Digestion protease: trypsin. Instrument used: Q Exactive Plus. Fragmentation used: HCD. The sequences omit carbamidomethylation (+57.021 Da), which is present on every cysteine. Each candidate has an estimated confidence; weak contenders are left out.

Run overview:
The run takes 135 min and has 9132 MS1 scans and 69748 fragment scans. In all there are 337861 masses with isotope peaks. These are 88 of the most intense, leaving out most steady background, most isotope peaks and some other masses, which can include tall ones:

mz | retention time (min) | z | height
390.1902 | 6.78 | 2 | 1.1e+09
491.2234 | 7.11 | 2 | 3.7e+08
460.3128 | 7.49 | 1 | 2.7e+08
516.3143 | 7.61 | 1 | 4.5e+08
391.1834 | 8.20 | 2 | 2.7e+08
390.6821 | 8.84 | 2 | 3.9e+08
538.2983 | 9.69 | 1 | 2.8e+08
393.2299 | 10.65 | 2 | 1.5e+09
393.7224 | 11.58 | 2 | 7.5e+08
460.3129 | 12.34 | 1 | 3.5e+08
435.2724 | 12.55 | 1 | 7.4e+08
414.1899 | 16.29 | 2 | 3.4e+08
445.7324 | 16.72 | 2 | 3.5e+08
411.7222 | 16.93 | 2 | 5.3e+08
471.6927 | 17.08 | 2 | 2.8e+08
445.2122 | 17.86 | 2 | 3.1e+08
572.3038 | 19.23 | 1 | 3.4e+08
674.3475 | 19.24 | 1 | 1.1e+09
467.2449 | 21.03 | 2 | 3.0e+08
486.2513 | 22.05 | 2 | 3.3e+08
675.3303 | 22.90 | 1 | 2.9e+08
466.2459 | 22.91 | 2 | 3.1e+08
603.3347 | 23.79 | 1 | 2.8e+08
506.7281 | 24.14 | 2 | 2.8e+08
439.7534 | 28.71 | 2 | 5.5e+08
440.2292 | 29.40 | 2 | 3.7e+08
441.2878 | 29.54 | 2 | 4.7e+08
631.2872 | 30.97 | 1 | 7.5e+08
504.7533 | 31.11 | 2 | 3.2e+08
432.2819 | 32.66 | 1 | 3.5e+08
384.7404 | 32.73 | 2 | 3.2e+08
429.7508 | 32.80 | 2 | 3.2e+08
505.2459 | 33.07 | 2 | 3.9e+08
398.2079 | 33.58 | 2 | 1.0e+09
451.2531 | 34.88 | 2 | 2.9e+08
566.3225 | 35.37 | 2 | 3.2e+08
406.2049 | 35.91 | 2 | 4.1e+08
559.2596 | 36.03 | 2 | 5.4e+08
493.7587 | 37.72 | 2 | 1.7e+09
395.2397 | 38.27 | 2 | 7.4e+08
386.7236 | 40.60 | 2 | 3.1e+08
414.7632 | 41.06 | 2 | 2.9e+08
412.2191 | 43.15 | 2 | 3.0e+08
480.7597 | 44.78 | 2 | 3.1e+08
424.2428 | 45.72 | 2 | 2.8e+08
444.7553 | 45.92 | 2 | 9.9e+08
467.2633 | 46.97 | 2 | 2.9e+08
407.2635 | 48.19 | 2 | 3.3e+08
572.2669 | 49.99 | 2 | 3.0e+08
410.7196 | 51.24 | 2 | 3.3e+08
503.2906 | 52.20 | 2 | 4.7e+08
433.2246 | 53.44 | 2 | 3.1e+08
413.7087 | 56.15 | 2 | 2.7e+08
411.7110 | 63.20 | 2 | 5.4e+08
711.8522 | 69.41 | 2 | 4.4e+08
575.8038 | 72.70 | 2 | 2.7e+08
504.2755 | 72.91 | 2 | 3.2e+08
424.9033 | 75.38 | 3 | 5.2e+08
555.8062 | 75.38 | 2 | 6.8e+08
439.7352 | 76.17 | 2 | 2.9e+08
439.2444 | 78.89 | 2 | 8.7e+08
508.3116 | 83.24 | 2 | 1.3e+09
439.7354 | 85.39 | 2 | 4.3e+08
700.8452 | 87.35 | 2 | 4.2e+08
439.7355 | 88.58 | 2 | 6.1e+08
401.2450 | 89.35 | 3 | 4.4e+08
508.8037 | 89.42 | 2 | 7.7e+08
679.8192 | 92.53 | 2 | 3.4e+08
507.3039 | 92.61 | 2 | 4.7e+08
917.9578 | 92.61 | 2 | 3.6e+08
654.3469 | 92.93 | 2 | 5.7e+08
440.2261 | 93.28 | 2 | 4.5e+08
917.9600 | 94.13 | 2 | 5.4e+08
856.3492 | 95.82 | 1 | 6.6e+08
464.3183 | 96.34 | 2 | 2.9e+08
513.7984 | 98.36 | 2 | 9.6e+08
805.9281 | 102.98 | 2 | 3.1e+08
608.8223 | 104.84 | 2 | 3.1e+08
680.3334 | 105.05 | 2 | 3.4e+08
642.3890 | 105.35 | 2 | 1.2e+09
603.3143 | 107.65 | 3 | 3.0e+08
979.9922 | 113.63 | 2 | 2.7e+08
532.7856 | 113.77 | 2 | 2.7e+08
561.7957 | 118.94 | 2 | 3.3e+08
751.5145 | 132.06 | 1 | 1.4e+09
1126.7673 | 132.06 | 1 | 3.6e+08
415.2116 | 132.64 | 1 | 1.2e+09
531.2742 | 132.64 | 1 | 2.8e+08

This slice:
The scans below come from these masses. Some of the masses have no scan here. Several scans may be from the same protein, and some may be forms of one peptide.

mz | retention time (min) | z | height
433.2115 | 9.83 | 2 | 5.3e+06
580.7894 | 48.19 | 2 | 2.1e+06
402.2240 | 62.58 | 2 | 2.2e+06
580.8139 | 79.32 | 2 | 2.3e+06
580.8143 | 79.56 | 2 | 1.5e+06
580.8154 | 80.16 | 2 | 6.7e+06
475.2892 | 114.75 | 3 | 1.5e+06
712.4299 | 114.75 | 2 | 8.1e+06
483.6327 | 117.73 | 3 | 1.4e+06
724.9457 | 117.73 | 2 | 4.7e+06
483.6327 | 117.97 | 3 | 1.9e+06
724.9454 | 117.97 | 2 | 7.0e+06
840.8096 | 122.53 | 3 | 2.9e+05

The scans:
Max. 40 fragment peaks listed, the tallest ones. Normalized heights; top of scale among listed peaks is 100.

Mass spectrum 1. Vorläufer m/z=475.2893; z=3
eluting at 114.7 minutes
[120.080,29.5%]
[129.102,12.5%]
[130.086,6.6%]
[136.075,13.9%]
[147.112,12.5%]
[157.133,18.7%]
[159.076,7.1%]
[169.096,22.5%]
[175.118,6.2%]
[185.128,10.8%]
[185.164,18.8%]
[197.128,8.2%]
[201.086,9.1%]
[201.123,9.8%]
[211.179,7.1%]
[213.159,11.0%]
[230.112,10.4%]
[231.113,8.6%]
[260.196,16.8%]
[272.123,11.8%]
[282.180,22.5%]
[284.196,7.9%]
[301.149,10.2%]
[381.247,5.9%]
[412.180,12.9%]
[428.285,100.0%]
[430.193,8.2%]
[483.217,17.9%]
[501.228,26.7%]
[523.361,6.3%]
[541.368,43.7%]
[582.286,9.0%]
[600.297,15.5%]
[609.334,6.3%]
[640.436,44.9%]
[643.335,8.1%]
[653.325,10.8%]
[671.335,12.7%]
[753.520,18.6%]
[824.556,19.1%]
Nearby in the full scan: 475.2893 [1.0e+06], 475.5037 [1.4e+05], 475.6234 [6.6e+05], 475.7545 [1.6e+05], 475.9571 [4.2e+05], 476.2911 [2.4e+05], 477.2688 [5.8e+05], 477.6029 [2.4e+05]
Call: TGAAQ(deam)AVALVLPALK, high, 99%
Peaks accounted for:
[120.080,29.5%] unknown
[129.102,12.5%] y1-H2O
[130.086,6.6%] y1-NH3
[136.075,13.9%] unknown
[147.112,12.5%] y1
[157.133,18.7%] int(AL-CO)
[159.076,7.1%] b2
[169.096,22.5%] int(PA)
[175.118,6.2%] unknown
[185.128,10.8%] int(AL)
[185.164,18.8%] int(LV-CO)
[197.128,8.2%] unknown
[201.086,9.1%] int(AQ(deam))
[201.123,9.8%] unknown
[211.179,7.1%] unknown
[213.159,11.0%] int(LV)
[230.112,10.4%] b3
[231.113,8.6%] unknown
[260.196,16.8%] y2
[272.123,11.8%] int(AAQ(deam))
[282.180,22.5%] int(LPA)
[284.196,7.9%] int(VAL)
[301.149,10.2%] b4
[381.247,5.9%] int(VLPA)
[412.180,12.9%] b5-H2O
[428.285,100.0%] y4
[430.193,8.2%] b5
[483.217,17.9%] b6-H2O
[501.228,26.7%] b6
[523.361,6.3%] unknown
[541.368,43.7%] y5
[582.286,9.0%] b7-H2O
[600.297,15.5%] b7
[609.334,6.3%] unknown
[640.436,44.9%] y6
[643.335,8.1%] a8
[653.325,10.8%] b8-H2O
[671.335,12.7%] b8
[753.520,18.6%] y7
[824.556,19.1%] y8

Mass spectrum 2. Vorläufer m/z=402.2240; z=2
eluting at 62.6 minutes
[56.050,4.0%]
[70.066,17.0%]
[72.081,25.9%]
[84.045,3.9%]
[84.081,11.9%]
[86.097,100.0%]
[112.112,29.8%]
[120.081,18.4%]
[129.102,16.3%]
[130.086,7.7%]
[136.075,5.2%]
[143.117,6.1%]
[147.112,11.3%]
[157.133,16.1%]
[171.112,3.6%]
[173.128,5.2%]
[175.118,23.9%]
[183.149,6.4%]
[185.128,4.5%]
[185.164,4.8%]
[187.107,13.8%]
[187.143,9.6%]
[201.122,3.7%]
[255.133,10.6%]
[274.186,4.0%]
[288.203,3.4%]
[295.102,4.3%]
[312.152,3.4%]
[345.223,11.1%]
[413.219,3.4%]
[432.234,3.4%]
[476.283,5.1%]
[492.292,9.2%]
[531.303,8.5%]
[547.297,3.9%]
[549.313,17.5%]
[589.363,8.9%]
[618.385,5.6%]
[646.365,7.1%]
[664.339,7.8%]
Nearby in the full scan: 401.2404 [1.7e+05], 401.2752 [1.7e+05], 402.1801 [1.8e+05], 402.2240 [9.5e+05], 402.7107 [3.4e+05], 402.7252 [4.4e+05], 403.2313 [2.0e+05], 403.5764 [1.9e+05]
Call: (+26)-LDGFAVR, fairly high, 85%
Peaks accounted for:
[56.050,4.0%] unknown
[70.066,17.0%] unknown
[72.081,25.9%] imm(V)
[84.045,3.9%] unknown
[84.081,11.9%] unknown
[86.097,100.0%] imm(L/I)
[112.112,29.8%] a1
[120.081,18.4%] imm(F)
[129.102,16.3%] unknown
[130.086,7.7%] unknown
[136.075,5.2%] unknown
[143.117,6.1%] int(AV-CO)
[147.112,11.3%] unknown
[157.133,16.1%] unknown
[171.112,3.6%] int(AV)
[173.128,5.2%] unknown
[175.118,23.9%] y1
[183.149,6.4%] unknown
[185.128,4.5%] unknown
[185.164,4.8%] unknown
[187.107,13.8%] unknown
[187.143,9.6%] unknown
[201.122,3.7%] unknown
[255.133,10.6%] b2
[274.186,4.0%] y2
[288.203,3.4%] unknown
[295.102,4.3%] unknown
[312.152,3.4%] b3
[345.223,11.1%] y3
[413.219,3.4%] unknown
[432.234,3.4%] unknown
[476.283,5.1%] unknown
[492.292,9.2%] y4
[531.303,8.5%] unknown
[547.297,3.9%] unknown
[549.313,17.5%] y5
[589.363,8.9%] unknown
[618.385,5.6%] unknown
[646.365,7.1%] unknown
[664.339,7.8%] y6

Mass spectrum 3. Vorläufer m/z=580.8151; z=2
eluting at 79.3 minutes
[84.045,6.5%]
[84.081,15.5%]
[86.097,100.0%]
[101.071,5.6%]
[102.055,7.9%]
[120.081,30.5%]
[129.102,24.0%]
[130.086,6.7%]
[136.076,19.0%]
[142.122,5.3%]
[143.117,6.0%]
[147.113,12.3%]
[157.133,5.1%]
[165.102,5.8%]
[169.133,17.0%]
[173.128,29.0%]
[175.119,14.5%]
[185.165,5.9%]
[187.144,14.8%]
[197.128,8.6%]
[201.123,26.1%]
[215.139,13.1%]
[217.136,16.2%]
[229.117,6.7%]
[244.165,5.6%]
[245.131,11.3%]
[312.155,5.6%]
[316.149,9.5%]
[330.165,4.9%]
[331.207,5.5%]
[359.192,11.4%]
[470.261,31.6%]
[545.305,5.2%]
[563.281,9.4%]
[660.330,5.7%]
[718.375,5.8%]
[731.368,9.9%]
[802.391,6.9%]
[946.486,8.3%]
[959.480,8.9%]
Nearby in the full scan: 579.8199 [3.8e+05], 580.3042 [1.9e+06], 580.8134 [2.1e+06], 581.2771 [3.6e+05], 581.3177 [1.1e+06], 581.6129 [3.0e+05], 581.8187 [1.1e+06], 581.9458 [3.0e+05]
Call: LTDLTFPPEK, fairly high, 85%
Peaks accounted for:
[84.045,6.5%] imm(E-H2O)
[84.081,15.5%] imm(K-NH3)
[86.097,100.0%] imm(L/I)
[101.071,5.6%] unknown
[102.055,7.9%] imm(E)
[120.081,30.5%] imm(F)
[129.102,24.0%] y1-H2O
[130.086,6.7%] y1-NH3
[136.076,19.0%] unknown
[142.122,5.3%] unknown
[143.117,6.0%] unknown
[147.113,12.3%] y1
[157.133,5.1%] unknown
[165.102,5.8%] unknown
[169.133,17.0%] unknown
[173.128,29.0%] unknown
[175.119,14.5%] unknown
[185.165,5.9%] unknown
[187.144,14.8%] a2
[197.128,8.6%] b2-H2O
[201.123,26.1%] int(DL-CO)
[215.139,13.1%] b2
[217.136,16.2%] unknown
[229.117,6.7%] int(DL)
[244.165,5.6%] unknown
[245.131,11.3%] unknown
[312.155,5.6%] b3-H2O
[316.149,9.5%] unknown
[330.165,4.9%] b3
[331.207,5.5%] unknown
[359.192,11.4%] unknown
[470.261,31.6%] y4
[545.305,5.2%] unknown
[563.281,9.4%] unknown
[660.330,5.7%] unknown
[718.375,5.8%] y6
[731.368,9.9%] unknown
[802.391,6.9%] unknown
[946.486,8.3%] y8
[959.480,8.9%] unknown

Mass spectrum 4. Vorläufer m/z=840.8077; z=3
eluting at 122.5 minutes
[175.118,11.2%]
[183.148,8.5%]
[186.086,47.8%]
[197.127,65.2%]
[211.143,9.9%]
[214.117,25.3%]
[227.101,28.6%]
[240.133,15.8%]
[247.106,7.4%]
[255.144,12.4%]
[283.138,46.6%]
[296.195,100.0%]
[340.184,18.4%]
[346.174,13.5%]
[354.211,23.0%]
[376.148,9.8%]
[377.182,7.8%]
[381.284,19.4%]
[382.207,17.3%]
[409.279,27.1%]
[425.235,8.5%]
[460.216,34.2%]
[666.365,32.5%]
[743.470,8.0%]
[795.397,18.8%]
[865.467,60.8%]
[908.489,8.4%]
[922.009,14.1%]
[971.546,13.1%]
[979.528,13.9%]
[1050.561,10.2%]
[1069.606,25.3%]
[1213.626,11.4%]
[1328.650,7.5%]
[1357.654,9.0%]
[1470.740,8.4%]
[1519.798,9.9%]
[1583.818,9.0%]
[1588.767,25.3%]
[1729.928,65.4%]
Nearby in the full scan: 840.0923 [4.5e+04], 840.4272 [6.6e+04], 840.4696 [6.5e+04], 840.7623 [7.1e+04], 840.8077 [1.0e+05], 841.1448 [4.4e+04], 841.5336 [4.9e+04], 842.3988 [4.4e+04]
Call: ANPVPVVIPIGAEDKFEGVVDLIK picked at isotope +1, fairly high, 90%
Peaks accounted for:
[175.118,11.2%] unknown
[183.148,8.5%] unknown
[186.086,47.8%] b2
[197.127,65.2%] unknown
[211.143,9.9%] unknown
[214.117,25.3%] unknown
[227.101,28.6%] unknown
[240.133,15.8%] unknown
[247.106,7.4%] unknown
[255.144,12.4%] a3
[283.138,46.6%] b3
[296.195,100.0%] int(VPV)
[340.184,18.4%] unknown
[346.174,13.5%] unknown
[354.211,23.0%] a4
[376.148,9.8%] unknown
[377.182,7.8%] unknown
[381.284,19.4%] unknown
[382.207,17.3%] b4
[409.279,27.1%] int(PVVI)
[425.235,8.5%] unknown
[460.216,34.2%] unknown
[666.365,32.5%] unknown
[743.470,8.0%] y7
[795.397,18.8%] unknown
[865.467,60.8%] y16++
[908.489,8.4%] b18-H2O++
[922.009,14.1%] y17++
[971.546,13.1%] y18++
[979.528,13.9%] unknown
[1050.561,10.2%] unknown
[1069.606,25.3%] y20++
[1213.626,11.4%] unknown
[1328.650,7.5%] unknown
[1357.654,9.0%] unknown
[1470.740,8.4%] unknown
[1519.798,9.9%] y14
[1583.818,9.0%] unknown
[1588.767,25.3%] unknown
[1729.928,65.4%] y16

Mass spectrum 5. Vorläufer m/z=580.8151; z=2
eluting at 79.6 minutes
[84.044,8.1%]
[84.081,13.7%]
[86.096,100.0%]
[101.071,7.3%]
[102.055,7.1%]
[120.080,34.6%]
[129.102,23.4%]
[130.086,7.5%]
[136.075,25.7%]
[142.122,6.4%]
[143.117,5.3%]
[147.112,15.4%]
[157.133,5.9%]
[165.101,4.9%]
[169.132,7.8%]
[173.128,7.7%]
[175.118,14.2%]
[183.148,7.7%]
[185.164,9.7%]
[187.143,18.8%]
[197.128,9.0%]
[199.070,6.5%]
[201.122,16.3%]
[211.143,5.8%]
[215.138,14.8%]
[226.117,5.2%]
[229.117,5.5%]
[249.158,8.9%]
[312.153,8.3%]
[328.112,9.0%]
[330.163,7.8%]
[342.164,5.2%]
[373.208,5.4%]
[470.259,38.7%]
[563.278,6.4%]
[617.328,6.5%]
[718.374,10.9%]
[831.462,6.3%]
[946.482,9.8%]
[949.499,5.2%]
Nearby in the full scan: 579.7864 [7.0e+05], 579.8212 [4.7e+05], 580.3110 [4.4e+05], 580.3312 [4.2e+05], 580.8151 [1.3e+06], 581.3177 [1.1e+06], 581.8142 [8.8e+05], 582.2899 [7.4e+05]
The same precursor as scan 3 and at about the same time. Recurring here: scan 3's b2, b3, y1, y4, y6 and y8.
Call: LTDLTFPPEK, high, 98%
Peaks accounted for:
[84.044,8.1%] imm(E-H2O)
[84.081,13.7%] imm(K-NH3)
[86.096,100.0%] imm(L/I)
[101.071,7.3%] unknown
[102.055,7.1%] imm(E)
[120.080,34.6%] imm(F)
[129.102,23.4%] y1-H2O
[130.086,7.5%] y1-NH3
[136.075,25.7%] unknown
[142.122,6.4%] unknown
[143.117,5.3%] unknown
[147.112,15.4%] y1
[157.133,5.9%] unknown
[165.101,4.9%] unknown
[169.132,7.8%] unknown
[173.128,7.7%] unknown
[175.118,14.2%] unknown
[183.148,7.7%] unknown
[185.164,9.7%] unknown
[187.143,18.8%] a2
[197.128,9.0%] b2-H2O
[199.070,6.5%] unknown
[201.122,16.3%] int(DL-CO)
[211.143,5.8%] unknown
[215.138,14.8%] b2
[226.117,5.2%] unknown
[229.117,5.5%] int(DL)
[249.158,8.9%] unknown
[312.153,8.3%] b3-H2O
[328.112,9.0%] unknown
[330.163,7.8%] b3
[342.164,5.2%] unknown
[373.208,5.4%] y3
[470.259,38.7%] y4
[563.278,6.4%] unknown
[617.328,6.5%] y5
[718.374,10.9%] y6
[831.462,6.3%] y7
[946.482,9.8%] y8
[949.499,5.2%] unknown

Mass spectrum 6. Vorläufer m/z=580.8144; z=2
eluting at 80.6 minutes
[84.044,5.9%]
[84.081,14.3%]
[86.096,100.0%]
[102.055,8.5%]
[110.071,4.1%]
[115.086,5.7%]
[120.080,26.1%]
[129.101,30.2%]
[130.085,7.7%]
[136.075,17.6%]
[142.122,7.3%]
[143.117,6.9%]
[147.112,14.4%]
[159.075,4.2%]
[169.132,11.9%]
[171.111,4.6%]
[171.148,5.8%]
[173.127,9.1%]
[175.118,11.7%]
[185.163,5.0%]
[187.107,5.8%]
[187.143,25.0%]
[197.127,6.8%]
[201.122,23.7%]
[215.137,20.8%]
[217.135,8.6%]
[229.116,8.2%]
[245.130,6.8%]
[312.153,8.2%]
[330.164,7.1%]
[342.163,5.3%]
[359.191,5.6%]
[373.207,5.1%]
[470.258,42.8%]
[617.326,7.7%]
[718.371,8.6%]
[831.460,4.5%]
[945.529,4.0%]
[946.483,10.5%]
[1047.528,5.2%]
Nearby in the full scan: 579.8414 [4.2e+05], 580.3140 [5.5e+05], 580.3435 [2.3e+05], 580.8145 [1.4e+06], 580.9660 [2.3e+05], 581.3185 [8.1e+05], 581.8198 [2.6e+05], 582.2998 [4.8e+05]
Same precursor as scan 3. Shared peaks include scan 3's b2, b3, y1, y4, y6 and y8.
Call: LTDLTFPPEK, high, 99%
Peaks accounted for:
[84.044,5.9%] imm(E-H2O)
[84.081,14.3%] imm(K-NH3)
[86.096,100.0%] imm(L/I)
[102.055,8.5%] imm(E)
[110.071,4.1%] unknown
[115.086,5.7%] unknown
[120.080,26.1%] imm(F)
[129.101,30.2%] y1-H2O
[130.085,7.7%] y1-NH3
[136.075,17.6%] unknown
[142.122,7.3%] unknown
[143.117,6.9%] unknown
[147.112,14.4%] y1
[159.075,4.2%] unknown
[169.132,11.9%] unknown
[171.111,4.6%] unknown
[171.148,5.8%] unknown
[173.127,9.1%] unknown
[175.118,11.7%] unknown
[185.163,5.0%] unknown
[187.107,5.8%] unknown
[187.143,25.0%] a2
[197.127,6.8%] b2-H2O
[201.122,23.7%] int(DL-CO)
[215.137,20.8%] b2
[217.135,8.6%] unknown
[229.116,8.2%] int(DL)
[245.130,6.8%] unknown
[312.153,8.2%] b3-H2O
[330.164,7.1%] b3
[342.163,5.3%] unknown
[359.191,5.6%] unknown
[373.207,5.1%] y3
[470.258,42.8%] y4
[617.326,7.7%] y5
[718.371,8.6%] y6
[831.460,4.5%] y7
[945.529,4.0%] unknown
[946.483,10.5%] y8
[1047.528,5.2%] y9

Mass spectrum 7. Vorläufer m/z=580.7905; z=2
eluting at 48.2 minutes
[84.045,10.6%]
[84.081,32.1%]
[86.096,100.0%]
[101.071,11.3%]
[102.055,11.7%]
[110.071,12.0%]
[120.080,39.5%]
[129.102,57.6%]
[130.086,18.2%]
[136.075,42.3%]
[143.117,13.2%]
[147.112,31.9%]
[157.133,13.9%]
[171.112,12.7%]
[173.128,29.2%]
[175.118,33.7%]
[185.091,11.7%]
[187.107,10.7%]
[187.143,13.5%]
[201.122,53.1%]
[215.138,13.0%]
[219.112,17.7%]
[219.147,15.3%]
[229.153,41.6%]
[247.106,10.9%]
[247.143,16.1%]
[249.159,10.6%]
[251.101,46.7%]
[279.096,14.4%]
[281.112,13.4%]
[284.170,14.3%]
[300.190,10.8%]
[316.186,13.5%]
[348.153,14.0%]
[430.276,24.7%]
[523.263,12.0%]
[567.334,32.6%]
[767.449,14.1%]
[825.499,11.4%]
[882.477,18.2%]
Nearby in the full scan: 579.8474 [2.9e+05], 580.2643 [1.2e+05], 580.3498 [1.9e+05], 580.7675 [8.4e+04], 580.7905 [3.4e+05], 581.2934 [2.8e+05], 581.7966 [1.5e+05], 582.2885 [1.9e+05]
Call: DYDSLHAAIR, high, 99%
Peaks accounted for:
[84.045,10.6%] unknown
[84.081,32.1%] unknown
[86.096,100.0%] imm(L/I)
[101.071,11.3%] unknown
[102.055,11.7%] unknown
[110.071,12.0%] imm(H)
[120.080,39.5%] unknown
[129.102,57.6%] unknown
[130.086,18.2%] unknown
[136.075,42.3%] imm(Y)
[143.117,13.2%] unknown
[147.112,31.9%] unknown
[157.133,13.9%] unknown
[171.112,12.7%] unknown
[173.128,29.2%] unknown
[175.118,33.7%] y1
[185.091,11.7%] unknown
[187.107,10.7%] unknown
[187.143,13.5%] unknown
[201.122,53.1%] unknown
[215.138,13.0%] unknown
[219.112,17.7%] unknown
[219.147,15.3%] unknown
[229.153,41.6%] unknown
[247.106,10.9%] unknown
[247.143,16.1%] unknown
[249.159,10.6%] unknown
[251.101,46.7%] a2
[279.096,14.4%] b2
[281.112,13.4%] unknown
[284.170,14.3%] y5++
[300.190,10.8%] unknown
[316.186,13.5%] unknown
[348.153,14.0%] unknown
[430.276,24.7%] y4
[523.263,12.0%] unknown
[567.334,32.6%] y5
[767.449,14.1%] y7
[825.499,11.4%] unknown
[882.477,18.2%] y8

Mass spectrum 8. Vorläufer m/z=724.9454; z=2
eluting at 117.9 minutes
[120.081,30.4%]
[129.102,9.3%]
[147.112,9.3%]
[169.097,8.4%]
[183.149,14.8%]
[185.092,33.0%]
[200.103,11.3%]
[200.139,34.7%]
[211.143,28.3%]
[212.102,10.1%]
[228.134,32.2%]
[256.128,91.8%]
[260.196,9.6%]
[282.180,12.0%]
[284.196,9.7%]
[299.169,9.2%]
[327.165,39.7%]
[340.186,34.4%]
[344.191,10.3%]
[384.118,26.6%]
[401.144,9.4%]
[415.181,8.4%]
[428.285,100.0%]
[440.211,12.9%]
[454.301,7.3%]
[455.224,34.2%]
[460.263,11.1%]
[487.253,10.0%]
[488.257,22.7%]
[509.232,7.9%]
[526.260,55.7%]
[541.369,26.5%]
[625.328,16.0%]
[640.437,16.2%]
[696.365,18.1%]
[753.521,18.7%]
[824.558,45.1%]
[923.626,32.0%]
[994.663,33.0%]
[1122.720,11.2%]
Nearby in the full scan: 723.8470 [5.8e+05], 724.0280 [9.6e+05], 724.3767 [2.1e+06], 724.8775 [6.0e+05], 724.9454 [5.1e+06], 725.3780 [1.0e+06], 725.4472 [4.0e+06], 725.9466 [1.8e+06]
Relative to scan 1, the neutral mass is about 25.03 Da heavier. The peaks in common include scan 1's y1, y2, y4, y5, y6, y7 and y8. Shifted by that mass: that scan's b5 to 455.22, b6 to 526.26, b7 to 625.33, b8 to 696.37.
Call: (+26)-TGAAQAVALVLPALK, fairly high, 90%
Peaks accounted for:
[120.081,30.4%] unknown
[129.102,9.3%] y1-H2O
[147.112,9.3%] y1
[169.097,8.4%] int(PA)
[183.149,14.8%] int(LP-CO)
[185.092,33.0%] b2
[200.103,11.3%] int(AQ)
[200.139,34.7%] unknown
[211.143,28.3%] int(LP)
[212.102,10.1%] unknown
[228.134,32.2%] a3
[256.128,91.8%] b3
[260.196,9.6%] y2
[282.180,12.0%] int(LPA)
[284.196,9.7%] int(VAL)
[299.169,9.2%] a4
[327.165,39.7%] b4
[340.186,34.4%] unknown
[344.191,10.3%] unknown
[384.118,26.6%] unknown
[401.144,9.4%] unknown
[415.181,8.4%] unknown
[428.285,100.0%] y4
[440.211,12.9%] unknown
[454.301,7.3%] unknown
[455.224,34.2%] b5
[460.263,11.1%] unknown
[487.253,10.0%] unknown
[488.257,22.7%] unknown
[509.232,7.9%] b6-NH3
[526.260,55.7%] b6
[541.369,26.5%] y5
[625.328,16.0%] b7
[640.437,16.2%] y6
[696.365,18.1%] b8
[753.521,18.7%] y7
[824.558,45.1%] y8
[923.626,32.0%] y9
[994.663,33.0%] y10
[1122.720,11.2%] y11

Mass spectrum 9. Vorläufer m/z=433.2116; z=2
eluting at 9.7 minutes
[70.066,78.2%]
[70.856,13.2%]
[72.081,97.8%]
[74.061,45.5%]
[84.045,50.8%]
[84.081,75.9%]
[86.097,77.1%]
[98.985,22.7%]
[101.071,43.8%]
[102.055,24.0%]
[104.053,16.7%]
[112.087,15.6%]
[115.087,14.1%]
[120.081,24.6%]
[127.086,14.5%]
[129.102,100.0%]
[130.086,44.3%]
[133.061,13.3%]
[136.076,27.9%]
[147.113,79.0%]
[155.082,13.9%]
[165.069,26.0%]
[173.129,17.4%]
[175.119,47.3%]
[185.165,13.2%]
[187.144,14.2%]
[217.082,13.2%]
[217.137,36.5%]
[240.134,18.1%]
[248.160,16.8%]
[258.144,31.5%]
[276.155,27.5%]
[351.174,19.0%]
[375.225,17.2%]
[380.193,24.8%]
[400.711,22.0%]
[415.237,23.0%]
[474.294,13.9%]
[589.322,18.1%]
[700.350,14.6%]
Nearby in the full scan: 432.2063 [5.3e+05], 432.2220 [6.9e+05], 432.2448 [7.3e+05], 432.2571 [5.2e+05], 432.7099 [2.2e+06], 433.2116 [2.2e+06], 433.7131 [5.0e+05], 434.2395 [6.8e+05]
Call: M(ox)QDVVEK picked at isotope +1, high, 99%
Peaks accounted for:
[70.066,78.2%] unknown
[70.856,13.2%] unknown
[72.081,97.8%] imm(V)
[74.061,45.5%] unknown
[84.045,50.8%] imm(E-H2O)
[84.081,75.9%] imm(K-NH3)
[86.097,77.1%] unknown
[98.985,22.7%] unknown
[101.071,43.8%] imm(Q)
[102.055,24.0%] imm(E)
[104.053,16.7%] imm(M)
[112.087,15.6%] unknown
[115.087,14.1%] unknown
[120.081,24.6%] unknown
[127.086,14.5%] unknown
[129.102,100.0%] y1-H2O
[130.086,44.3%] y1-NH3
[133.061,13.3%] unknown
[136.076,27.9%] unknown
[147.113,79.0%] y1
[155.082,13.9%] unknown
[165.069,26.0%] unknown
[173.129,17.4%] unknown
[175.119,47.3%] unknown
[185.165,13.2%] unknown
[187.144,14.2%] unknown
[217.082,13.2%] unknown
[217.137,36.5%] unknown
[240.134,18.1%] unknown
[248.160,16.8%] unknown
[258.144,31.5%] y2-H2O
[276.155,27.5%] y2
[351.174,19.0%] unknown
[375.225,17.2%] y3
[380.193,24.8%] unknown
[400.711,22.0%] precursor-CH4SO++
[415.237,23.0%] unknown
[474.294,13.9%] y4
[589.322,18.1%] y5
[700.350,14.6%] y6-NH3

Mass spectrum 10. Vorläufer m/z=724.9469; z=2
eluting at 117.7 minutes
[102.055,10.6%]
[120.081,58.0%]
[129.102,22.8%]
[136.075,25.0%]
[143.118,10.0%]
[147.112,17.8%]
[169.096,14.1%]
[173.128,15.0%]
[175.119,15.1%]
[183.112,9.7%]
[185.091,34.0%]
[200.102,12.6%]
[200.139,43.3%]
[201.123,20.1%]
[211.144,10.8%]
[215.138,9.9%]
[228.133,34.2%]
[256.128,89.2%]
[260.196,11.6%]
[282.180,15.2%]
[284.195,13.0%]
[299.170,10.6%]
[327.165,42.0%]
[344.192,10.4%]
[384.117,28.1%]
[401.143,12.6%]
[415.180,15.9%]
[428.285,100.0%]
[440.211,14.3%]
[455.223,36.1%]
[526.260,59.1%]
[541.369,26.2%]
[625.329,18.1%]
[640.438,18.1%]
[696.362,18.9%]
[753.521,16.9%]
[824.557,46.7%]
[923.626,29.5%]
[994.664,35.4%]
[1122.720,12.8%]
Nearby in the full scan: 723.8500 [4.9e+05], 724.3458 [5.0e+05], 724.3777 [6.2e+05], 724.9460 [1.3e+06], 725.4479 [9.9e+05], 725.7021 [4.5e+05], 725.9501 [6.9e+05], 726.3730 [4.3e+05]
Same precursor as scan 8 and at about the same time. Shared peaks include that scan's y4, y5, y6, y7, y8, y9, y10 and y11.
Call: (+26)-TGAAQAVALVLPALK, fairly high, 90%
Peaks accounted for:
[102.055,10.6%] unknown
[120.081,58.0%] unknown
[129.102,22.8%] y1-H2O
[136.075,25.0%] unknown
[143.118,10.0%] unknown
[147.112,17.8%] y1
[169.096,14.1%] int(PA)
[173.128,15.0%] unknown
[175.119,15.1%] unknown
[183.112,9.7%] unknown
[185.091,34.0%] b2
[200.102,12.6%] int(AQ)
[200.139,43.3%] unknown
[201.123,20.1%] unknown
[211.144,10.8%] int(LP)
[215.138,9.9%] unknown
[228.133,34.2%] a3
[256.128,89.2%] b3
[260.196,11.6%] y2
[282.180,15.2%] int(LPA)
[284.195,13.0%] int(VAL)
[299.170,10.6%] a4
[327.165,42.0%] b4
[344.192,10.4%] unknown
[384.117,28.1%] unknown
[401.143,12.6%] unknown
[415.180,15.9%] unknown
[428.285,100.0%] y4
[440.211,14.3%] unknown
[455.223,36.1%] b5
[526.260,59.1%] b6
[541.369,26.2%] y5
[625.329,18.1%] b7
[640.438,18.1%] y6
[696.362,18.9%] b8
[753.521,16.9%] y7
[824.557,46.7%] y8
[923.626,29.5%] y9
[994.664,35.4%] y10
[1122.720,12.8%] y11

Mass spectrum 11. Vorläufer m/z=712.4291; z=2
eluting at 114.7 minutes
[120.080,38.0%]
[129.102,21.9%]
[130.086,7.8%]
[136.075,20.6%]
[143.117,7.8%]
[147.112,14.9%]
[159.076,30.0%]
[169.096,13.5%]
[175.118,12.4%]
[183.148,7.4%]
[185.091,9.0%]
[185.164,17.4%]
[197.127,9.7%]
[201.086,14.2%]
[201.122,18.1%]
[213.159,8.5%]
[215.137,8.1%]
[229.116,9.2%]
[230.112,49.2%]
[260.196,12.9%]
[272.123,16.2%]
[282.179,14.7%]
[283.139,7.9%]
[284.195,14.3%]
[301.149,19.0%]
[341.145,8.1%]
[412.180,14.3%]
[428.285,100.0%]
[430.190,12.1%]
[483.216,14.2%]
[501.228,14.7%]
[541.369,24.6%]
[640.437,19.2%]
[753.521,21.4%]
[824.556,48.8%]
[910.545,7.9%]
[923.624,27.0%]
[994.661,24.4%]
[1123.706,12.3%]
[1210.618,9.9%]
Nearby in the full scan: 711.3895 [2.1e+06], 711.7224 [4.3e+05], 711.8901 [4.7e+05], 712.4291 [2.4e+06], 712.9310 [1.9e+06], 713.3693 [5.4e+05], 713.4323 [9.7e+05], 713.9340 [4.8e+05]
The same neutral mass as scan 1, in a different charge state and at about the same time. Shared peaks include that scan's b6, y1, y2, y4, y5, y6, y7 and y8.
Call: TGAAQ(deam)AVALVLPALK, high, 99%
Peaks accounted for:
[120.080,38.0%] unknown
[129.102,21.9%] y1-H2O
[130.086,7.8%] y1-NH3
[136.075,20.6%] unknown
[143.117,7.8%] unknown
[147.112,14.9%] y1
[159.076,30.0%] b2
[169.096,13.5%] int(PA)
[175.118,12.4%] unknown
[183.148,7.4%] unknown
[185.091,9.0%] unknown
[185.164,17.4%] int(LV-CO)
[197.127,9.7%] unknown
[201.086,14.2%] int(AQ(deam))
[201.122,18.1%] unknown
[213.159,8.5%] int(LV)
[215.137,8.1%] unknown
[229.116,9.2%] unknown
[230.112,49.2%] b3
[260.196,12.9%] y2
[272.123,16.2%] int(AAQ(deam))
[282.179,14.7%] int(LPA)
[283.139,7.9%] b4-H2O
[284.195,14.3%] int(VAL)
[301.149,19.0%] b4
[341.145,8.1%] unknown
[412.180,14.3%] b5-H2O
[428.285,100.0%] y4
[430.190,12.1%] b5
[483.216,14.2%] b6-H2O
[501.228,14.7%] b6
[541.369,24.6%] y5
[640.437,19.2%] y6
[753.521,21.4%] y7
[824.556,48.8%] y8
[910.545,7.9%] unknown
[923.624,27.0%] y9
[994.661,24.4%] y10
[1123.706,12.3%] y11
[1210.618,9.9%] unknown

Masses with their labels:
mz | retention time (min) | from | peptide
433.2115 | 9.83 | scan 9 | M(ox)QDVVEK picked at isotope +1
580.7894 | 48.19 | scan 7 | DYDSLHAAIR
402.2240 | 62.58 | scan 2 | (+26)-LDGFAVR
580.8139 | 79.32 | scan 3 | LTDLTFPPEK
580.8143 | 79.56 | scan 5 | LTDLTFPPEK
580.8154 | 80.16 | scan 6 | LTDLTFPPEK
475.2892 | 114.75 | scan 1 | TGAAQ(deam)AVALVLPALK
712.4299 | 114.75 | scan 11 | TGAAQ(deam)AVALVLPALK
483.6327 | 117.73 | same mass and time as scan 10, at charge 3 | (+26)-TGAAQAVALVLPALK
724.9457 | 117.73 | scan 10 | (+26)-TGAAQAVALVLPALK
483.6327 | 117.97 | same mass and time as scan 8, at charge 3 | (+26)-TGAAQAVALVLPALK
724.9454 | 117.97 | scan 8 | (+26)-TGAAQAVALVLPALK
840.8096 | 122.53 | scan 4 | ANPVPVVIPIGAEDKFEGVVDLIK picked at isotope +1